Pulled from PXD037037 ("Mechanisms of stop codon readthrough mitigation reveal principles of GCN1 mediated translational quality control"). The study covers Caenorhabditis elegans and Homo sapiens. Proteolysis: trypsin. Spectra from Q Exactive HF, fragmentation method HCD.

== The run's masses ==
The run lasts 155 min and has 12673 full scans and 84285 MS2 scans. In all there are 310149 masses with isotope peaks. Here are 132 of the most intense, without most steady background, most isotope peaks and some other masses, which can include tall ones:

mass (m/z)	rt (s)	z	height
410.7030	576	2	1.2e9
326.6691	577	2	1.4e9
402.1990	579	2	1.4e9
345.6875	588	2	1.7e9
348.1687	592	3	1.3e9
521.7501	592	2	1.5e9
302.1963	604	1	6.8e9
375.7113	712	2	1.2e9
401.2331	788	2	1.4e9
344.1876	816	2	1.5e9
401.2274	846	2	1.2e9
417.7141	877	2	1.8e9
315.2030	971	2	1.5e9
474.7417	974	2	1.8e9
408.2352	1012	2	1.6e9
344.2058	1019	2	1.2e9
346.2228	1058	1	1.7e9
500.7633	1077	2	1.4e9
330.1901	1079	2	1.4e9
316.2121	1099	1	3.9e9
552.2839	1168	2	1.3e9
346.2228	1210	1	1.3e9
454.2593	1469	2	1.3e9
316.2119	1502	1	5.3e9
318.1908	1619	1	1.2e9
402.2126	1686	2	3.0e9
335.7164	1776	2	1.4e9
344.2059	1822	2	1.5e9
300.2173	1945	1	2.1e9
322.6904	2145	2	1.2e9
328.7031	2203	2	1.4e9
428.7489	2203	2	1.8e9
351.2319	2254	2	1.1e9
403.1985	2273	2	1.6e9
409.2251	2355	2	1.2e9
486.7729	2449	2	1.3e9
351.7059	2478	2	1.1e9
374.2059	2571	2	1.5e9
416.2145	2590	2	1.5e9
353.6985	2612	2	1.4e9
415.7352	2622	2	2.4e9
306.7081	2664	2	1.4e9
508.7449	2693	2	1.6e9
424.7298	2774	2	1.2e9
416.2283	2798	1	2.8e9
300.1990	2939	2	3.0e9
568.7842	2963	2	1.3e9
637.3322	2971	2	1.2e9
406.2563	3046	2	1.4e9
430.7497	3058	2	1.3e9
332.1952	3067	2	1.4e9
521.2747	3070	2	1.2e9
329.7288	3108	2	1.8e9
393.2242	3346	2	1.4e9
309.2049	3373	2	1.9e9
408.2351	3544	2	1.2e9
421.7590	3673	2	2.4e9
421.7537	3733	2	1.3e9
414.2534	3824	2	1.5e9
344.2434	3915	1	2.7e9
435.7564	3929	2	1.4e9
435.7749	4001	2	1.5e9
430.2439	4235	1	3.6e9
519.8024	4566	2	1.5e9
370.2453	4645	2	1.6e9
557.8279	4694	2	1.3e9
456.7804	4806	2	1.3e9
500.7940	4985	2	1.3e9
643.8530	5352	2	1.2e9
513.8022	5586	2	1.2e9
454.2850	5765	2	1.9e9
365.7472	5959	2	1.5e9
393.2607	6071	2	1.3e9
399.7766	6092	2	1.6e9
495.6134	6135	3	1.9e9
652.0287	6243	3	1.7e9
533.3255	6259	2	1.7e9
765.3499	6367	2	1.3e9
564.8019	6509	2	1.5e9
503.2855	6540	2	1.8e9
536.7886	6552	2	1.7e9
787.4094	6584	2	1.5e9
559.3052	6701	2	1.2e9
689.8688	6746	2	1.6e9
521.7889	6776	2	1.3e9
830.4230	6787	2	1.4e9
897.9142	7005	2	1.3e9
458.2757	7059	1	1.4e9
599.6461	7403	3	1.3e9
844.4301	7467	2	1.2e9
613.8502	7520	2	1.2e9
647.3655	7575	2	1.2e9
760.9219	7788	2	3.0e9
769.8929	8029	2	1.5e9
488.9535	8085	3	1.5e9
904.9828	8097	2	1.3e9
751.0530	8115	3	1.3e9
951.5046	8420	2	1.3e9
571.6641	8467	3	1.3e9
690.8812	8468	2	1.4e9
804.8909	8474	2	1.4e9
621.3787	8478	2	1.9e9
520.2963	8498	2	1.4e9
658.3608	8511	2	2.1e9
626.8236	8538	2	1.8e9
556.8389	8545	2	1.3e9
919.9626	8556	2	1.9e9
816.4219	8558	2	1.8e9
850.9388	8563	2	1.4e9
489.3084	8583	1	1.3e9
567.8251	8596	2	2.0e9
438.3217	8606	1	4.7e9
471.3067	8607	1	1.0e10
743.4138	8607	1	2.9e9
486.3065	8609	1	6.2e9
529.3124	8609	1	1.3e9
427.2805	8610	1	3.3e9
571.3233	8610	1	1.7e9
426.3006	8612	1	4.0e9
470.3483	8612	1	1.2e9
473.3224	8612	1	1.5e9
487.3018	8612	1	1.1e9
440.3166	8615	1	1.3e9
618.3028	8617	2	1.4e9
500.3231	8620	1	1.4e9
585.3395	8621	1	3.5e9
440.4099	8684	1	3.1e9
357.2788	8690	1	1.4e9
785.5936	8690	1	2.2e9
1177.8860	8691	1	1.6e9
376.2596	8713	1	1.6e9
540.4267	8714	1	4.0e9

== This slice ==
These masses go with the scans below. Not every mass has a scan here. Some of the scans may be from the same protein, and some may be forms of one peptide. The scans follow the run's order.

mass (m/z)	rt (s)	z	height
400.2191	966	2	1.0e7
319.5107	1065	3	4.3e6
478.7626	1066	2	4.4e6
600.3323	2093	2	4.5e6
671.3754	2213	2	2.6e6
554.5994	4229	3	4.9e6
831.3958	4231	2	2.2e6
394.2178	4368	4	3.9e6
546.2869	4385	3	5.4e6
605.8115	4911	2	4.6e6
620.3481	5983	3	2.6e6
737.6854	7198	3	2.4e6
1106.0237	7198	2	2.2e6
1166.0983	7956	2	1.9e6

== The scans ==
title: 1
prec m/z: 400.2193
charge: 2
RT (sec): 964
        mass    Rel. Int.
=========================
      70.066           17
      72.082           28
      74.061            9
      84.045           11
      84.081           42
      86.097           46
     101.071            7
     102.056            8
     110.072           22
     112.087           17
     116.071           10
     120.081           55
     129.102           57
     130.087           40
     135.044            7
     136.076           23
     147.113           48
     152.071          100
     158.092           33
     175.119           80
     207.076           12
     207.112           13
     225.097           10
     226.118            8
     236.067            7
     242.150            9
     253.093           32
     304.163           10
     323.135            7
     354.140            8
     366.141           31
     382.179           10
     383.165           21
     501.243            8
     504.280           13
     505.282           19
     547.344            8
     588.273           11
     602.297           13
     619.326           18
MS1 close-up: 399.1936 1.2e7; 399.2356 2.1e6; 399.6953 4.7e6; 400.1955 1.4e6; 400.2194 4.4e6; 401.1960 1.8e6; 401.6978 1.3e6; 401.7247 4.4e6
Sequence: DHTISVK
ID confidence: 85%
Peak assignments:
147.113	y1
547.344	y5
253.093	b2
354.140	b3
129.102	y1-H2O
130.087	y1-NH3
225.097	a2
72.082	Imm-V
74.061	Imm-T
84.081	Imm-K-NH3
86.097	Imm-L/I
110.072	Imm-H

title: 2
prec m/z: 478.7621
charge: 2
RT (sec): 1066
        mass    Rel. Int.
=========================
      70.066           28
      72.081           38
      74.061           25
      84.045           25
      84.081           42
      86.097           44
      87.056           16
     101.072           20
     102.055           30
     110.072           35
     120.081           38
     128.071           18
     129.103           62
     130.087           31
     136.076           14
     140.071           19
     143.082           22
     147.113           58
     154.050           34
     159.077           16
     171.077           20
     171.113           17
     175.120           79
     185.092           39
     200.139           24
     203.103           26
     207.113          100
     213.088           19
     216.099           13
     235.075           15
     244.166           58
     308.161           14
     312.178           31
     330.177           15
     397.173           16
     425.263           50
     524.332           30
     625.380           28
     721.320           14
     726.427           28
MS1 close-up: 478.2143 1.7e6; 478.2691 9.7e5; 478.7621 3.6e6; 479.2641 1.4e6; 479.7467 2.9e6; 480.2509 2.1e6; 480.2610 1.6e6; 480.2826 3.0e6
Sequence: ETTTVIHR
ID confidence: 99%
Peak assignments:
175.120	y1
312.178	y2
425.263	y3
524.332	y4
625.380	y5
726.427	y6
213.088	b2-H2O
102.055	a1
203.103	a2
72.081	Imm-V
74.061	Imm-T
84.045	Imm-E-H2O
86.097	Imm-L/I
110.072	Imm-H

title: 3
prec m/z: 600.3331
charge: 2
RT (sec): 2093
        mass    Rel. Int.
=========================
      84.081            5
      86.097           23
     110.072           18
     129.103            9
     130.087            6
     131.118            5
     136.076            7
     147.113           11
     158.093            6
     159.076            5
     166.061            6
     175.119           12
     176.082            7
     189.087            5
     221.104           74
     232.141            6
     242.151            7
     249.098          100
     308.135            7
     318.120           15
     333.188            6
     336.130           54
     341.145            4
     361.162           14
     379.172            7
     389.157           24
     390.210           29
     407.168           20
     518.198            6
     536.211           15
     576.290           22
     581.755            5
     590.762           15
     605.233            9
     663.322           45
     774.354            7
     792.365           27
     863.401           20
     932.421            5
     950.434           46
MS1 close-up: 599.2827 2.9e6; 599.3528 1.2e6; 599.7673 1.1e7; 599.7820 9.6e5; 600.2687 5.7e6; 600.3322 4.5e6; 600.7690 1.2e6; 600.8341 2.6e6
Sequence: none found

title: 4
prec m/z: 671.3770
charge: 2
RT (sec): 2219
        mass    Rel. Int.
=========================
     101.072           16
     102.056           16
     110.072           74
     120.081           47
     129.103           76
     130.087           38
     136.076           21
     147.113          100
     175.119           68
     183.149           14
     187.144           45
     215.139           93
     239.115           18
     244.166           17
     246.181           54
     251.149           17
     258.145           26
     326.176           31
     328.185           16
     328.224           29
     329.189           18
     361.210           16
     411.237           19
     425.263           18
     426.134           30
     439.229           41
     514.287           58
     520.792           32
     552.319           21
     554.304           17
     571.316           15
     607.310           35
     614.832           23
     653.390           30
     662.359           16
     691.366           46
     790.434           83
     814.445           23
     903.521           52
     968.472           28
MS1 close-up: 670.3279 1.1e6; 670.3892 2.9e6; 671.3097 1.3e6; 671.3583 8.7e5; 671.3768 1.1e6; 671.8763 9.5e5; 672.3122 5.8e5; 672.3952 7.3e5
Sequence: ISTHIVHELHR
ID confidence: 99%
Peak assignments:
175.119	y1
425.263	y3
554.304	y4
691.366	y5
790.434	y6
903.521	y7
520.792	y8 2+
571.316	y9 2+
614.832	y10 2+
439.229	b4
552.319	b5
411.237	a4
102.056	Imm-E
110.072	Imm-H

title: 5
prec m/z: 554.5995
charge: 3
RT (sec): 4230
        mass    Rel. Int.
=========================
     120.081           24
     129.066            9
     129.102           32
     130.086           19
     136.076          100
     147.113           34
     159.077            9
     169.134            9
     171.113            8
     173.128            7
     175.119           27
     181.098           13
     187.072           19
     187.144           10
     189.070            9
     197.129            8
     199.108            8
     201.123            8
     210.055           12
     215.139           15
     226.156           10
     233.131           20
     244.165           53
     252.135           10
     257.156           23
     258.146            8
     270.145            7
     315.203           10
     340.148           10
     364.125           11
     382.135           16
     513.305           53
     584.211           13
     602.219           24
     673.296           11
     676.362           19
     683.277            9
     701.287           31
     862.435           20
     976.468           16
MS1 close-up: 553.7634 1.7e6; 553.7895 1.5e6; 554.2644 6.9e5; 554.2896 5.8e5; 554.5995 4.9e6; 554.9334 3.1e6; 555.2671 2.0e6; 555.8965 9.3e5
Sequence: EDHYGVVGEYPTAPK
ID confidence: 99%
Peak assignments:
147.113	y1
244.165	y2
315.203	y3
513.305	y5
257.156	y5 2+
676.362	y6
862.435	y8
382.135	b3
602.219	b5
701.287	b6
129.102	y1-H2O
130.086	y1-NH3
226.156	y2-H2O
364.125	b3-H2O
584.211	b5-H2O
683.277	b6-H2O
673.296	a6
159.077	int. GE-CO
171.113	int. PT-CO
181.098	int. PT-H2O
187.072	int. GE
199.108	int. PT
252.135	int. PTA-H2O
270.145	int. PTA
136.076	Imm-Y

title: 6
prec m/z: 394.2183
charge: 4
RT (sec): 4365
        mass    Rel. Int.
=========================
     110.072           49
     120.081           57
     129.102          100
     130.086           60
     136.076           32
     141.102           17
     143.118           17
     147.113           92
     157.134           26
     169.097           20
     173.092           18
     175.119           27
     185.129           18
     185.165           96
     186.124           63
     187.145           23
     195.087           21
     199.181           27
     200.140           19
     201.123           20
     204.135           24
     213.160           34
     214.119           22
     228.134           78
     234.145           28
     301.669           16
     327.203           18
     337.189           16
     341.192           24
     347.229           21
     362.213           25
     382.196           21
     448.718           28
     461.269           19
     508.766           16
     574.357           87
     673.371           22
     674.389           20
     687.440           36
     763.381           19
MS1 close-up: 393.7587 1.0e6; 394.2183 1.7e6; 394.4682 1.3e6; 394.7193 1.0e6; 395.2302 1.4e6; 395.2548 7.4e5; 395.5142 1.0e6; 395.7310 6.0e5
Sequence: INVNVGTIGHIDHGK
ID confidence: 90%
Peak assignments:
147.113	y1
204.135	y2
341.192	y3
763.381	y7
382.196	y7 2+
228.134	b2
327.203	b3
129.102	y1-H2O
130.086	y1-NH3
186.124	y2-H2O
508.766	y10-H2O 2+
200.140	a2
110.072	Imm-H

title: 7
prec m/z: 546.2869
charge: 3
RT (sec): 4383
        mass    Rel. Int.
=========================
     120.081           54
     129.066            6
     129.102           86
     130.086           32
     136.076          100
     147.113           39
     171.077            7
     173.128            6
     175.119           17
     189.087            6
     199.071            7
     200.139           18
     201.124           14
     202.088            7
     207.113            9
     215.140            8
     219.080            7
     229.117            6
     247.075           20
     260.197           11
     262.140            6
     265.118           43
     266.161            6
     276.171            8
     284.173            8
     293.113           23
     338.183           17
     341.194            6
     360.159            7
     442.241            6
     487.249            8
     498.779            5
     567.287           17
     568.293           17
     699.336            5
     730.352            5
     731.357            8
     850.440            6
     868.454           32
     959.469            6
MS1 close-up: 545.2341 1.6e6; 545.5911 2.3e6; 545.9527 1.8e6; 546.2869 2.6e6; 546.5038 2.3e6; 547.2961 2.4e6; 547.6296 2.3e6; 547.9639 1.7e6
Sequence: YEISFKPTEVGTHK with an M+1 precursor
ID confidence: 90%
Peak assignments:
147.113	y1
284.173	y2
442.241	y4
868.454	y8
498.779	y9 2+
293.113	b2
129.102	y1-H2O
130.086	y1-NH3
266.161	y2-H2O
850.440	y8-H2O
265.118	a2
173.128	int. IS-CO
201.124	int. IS
229.117	int. EV
276.171	int. FK
120.081	Imm-F
136.076	Imm-Y

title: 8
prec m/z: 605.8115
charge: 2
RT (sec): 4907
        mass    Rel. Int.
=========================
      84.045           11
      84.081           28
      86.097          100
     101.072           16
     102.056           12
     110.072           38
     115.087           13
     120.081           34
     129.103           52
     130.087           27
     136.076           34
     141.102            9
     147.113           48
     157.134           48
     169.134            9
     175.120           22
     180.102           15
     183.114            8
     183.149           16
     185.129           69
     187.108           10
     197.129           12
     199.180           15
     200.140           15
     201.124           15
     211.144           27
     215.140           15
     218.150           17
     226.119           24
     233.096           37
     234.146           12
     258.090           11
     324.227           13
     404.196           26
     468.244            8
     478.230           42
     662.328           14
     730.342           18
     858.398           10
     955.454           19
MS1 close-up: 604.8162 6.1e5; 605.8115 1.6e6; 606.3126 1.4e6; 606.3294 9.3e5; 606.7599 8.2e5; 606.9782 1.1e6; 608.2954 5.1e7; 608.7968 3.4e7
Sequence: ALAPQFDAYSK
ID confidence: 99%
Peak assignments:
147.113	y1
234.146	y2
468.244	y4
730.342	y6
858.398	y7
955.454	y8
478.230	y8 2+
185.129	b2
129.103	y1-H2O
130.087	y1-NH3
157.134	a2
226.119	int. PQ
84.045	Imm-Q-NH3
84.081	Imm-K-NH3
86.097	Imm-L/I
101.072	Imm-Q
120.081	Imm-F
136.076	Imm-Y

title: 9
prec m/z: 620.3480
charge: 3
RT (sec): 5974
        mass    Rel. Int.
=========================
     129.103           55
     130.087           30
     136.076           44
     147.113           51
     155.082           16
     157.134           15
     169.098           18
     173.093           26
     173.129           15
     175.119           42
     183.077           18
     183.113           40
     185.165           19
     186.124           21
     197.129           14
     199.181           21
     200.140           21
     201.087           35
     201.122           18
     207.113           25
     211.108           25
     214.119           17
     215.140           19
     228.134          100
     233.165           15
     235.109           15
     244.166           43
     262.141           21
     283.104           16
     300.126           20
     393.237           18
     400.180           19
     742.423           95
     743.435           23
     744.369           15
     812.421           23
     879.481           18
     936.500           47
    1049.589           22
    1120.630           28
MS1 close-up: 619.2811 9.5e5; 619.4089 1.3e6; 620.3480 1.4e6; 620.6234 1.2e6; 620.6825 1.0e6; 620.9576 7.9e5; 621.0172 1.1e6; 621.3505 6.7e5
Sequence: LNVNGGAIALGHPLAASGAR
ID confidence: 90%
Peak assignments:
175.119	y1
742.423	y8
879.481	y9
936.500	y10
1049.589	y11
1120.630	y12
228.134	b2
211.108	b2-NH3
200.140	a2

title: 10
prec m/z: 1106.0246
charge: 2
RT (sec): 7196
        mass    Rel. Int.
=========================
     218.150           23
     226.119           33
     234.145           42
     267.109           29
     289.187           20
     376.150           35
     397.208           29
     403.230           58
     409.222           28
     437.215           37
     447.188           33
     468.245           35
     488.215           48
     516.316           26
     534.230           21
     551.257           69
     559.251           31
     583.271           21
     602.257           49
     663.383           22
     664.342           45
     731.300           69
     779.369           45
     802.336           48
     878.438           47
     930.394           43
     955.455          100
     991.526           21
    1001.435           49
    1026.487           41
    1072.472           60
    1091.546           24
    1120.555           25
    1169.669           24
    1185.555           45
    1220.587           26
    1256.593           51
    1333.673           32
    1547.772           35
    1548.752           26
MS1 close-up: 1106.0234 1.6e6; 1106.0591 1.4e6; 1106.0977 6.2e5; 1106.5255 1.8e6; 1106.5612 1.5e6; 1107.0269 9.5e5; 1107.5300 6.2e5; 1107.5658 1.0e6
Against scan 8, this peptide measures about 1000.43 Da heavier. The peaks in common include scan 8's y2, y4 and y8. Moved by the same mass: that scan's b2 to 1185.555 (b11 here).
Sequence: [Acetyl]-SYTAHEAQAALAPQFDAYSK
ID confidence: 99%
Peak assignments:
234.145	y2
397.208	y3
468.245	y4
583.271	y5
955.455	y8
1026.487	y9
602.257	b5
731.300	b6
802.336	b7
930.394	b8
1001.435	b9
1072.472	b10
1185.555	b11
1256.593	b12
376.150	b3-H2O
447.188	b4-H2O
226.119	int. PQ
267.109	int. HE
488.215	int. PQFD
559.251	int. PQFDA
Apparently also in the isolation window: LGEHNIDVLEGNEQFINAAK, charge 2, m/z 1106.06; its peaks: y2 218.150, y3 289.187, y4 403.230, b4 437.215, y5 516.316, b5 551.257, y6 663.383, b6 664.342, b7 779.369, b8 878.438, b9 991.526, y10 1091.546, y11 1220.587, y12 1333.673, y14 1547.772

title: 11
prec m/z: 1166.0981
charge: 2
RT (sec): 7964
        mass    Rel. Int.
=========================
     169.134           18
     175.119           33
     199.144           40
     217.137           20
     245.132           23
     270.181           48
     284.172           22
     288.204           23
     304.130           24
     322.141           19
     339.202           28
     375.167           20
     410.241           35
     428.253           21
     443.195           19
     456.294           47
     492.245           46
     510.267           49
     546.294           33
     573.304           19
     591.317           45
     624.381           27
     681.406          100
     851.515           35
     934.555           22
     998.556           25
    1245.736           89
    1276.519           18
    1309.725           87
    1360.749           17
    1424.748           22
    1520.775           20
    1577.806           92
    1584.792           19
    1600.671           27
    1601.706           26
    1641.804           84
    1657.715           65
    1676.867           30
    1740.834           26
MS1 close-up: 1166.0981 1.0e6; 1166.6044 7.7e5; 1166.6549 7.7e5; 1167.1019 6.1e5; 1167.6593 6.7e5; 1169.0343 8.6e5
Sequence: VVAYSAVGC[Carbamidomethyl]DPTIM[Oxidation]GIGPAPAIR
ID confidence: 99%
Peak assignments:
175.119	y1
288.204	y2
456.294	y4
624.381	y6
681.406	y7
851.515	y9
998.556	y10
1309.725	y13
1424.748	y14
1584.792	y15
1641.804	y16
199.144	b2
270.181	b3
591.317	b6
934.555	y10-CH4SO
1245.736	y13-CH4SO
1577.806	y16-CH4SO
573.304	b6-H2O
304.130	int. AYS-H2O
322.141	int. AYS
339.202	int. IGPA

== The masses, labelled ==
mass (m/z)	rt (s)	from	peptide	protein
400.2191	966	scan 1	DHTISVK	fln-2
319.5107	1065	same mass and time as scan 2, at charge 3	ETTTVIHR	fln-2
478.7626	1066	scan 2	ETTTVIHR	fln-2
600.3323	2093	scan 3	unknown	-
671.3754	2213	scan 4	ISTHIVHELHR	acaa-2
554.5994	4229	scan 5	EDHYGVVGEYPTAPK	fln-2
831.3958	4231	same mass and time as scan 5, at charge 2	EDHYGVVGEYPTAPK	fln-2
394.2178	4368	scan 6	INVNVGTIGHIDHGK	tufm-2
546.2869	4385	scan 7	YEISFKPTEVGTHK with an M+1 precursor	fln-2
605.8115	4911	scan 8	ALAPQFDAYSK	DUF4440 domain-containing protein (Q9U315)
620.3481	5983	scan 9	LNVNGGAIALGHPLAASGAR	acaa-2
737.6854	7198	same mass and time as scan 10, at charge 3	[Acetyl]-SYTAHEAQAALAPQFDAYSK	DUF4440 domain-containing protein (Q9U315)
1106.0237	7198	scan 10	[Acetyl]-SYTAHEAQAALAPQFDAYSK	DUF4440 domain-containing protein (Q9U315)
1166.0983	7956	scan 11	VVAYSAVGC[Carbamidomethyl]DPTIM[Oxidation]GIGPAPAIR	acaa-2

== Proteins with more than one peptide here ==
- Scans 1, 2, 5 and 7: 4 peptides of Calponin-homology (CH) domain-containing protein (fln-2, D0VWL6). These scans cover residues 1268-1275, 1633-1647, 1886-1899 and 2412-2418 of its 3611 residues.
- Scans 4, 9 and 11: 3 peptides of 3-ketoacyl-CoA thiolase, mitochondrial (acaa-2, O45552). These scans cover residues 277-299 and 339-369 of its 394 residues.
- Scans 8 and 10: 2 peptides of DUF4440 domain-containing protein (CELE_Y105C5B.5, Q9U315). These scans cover residues 2-21 of its 127 residues.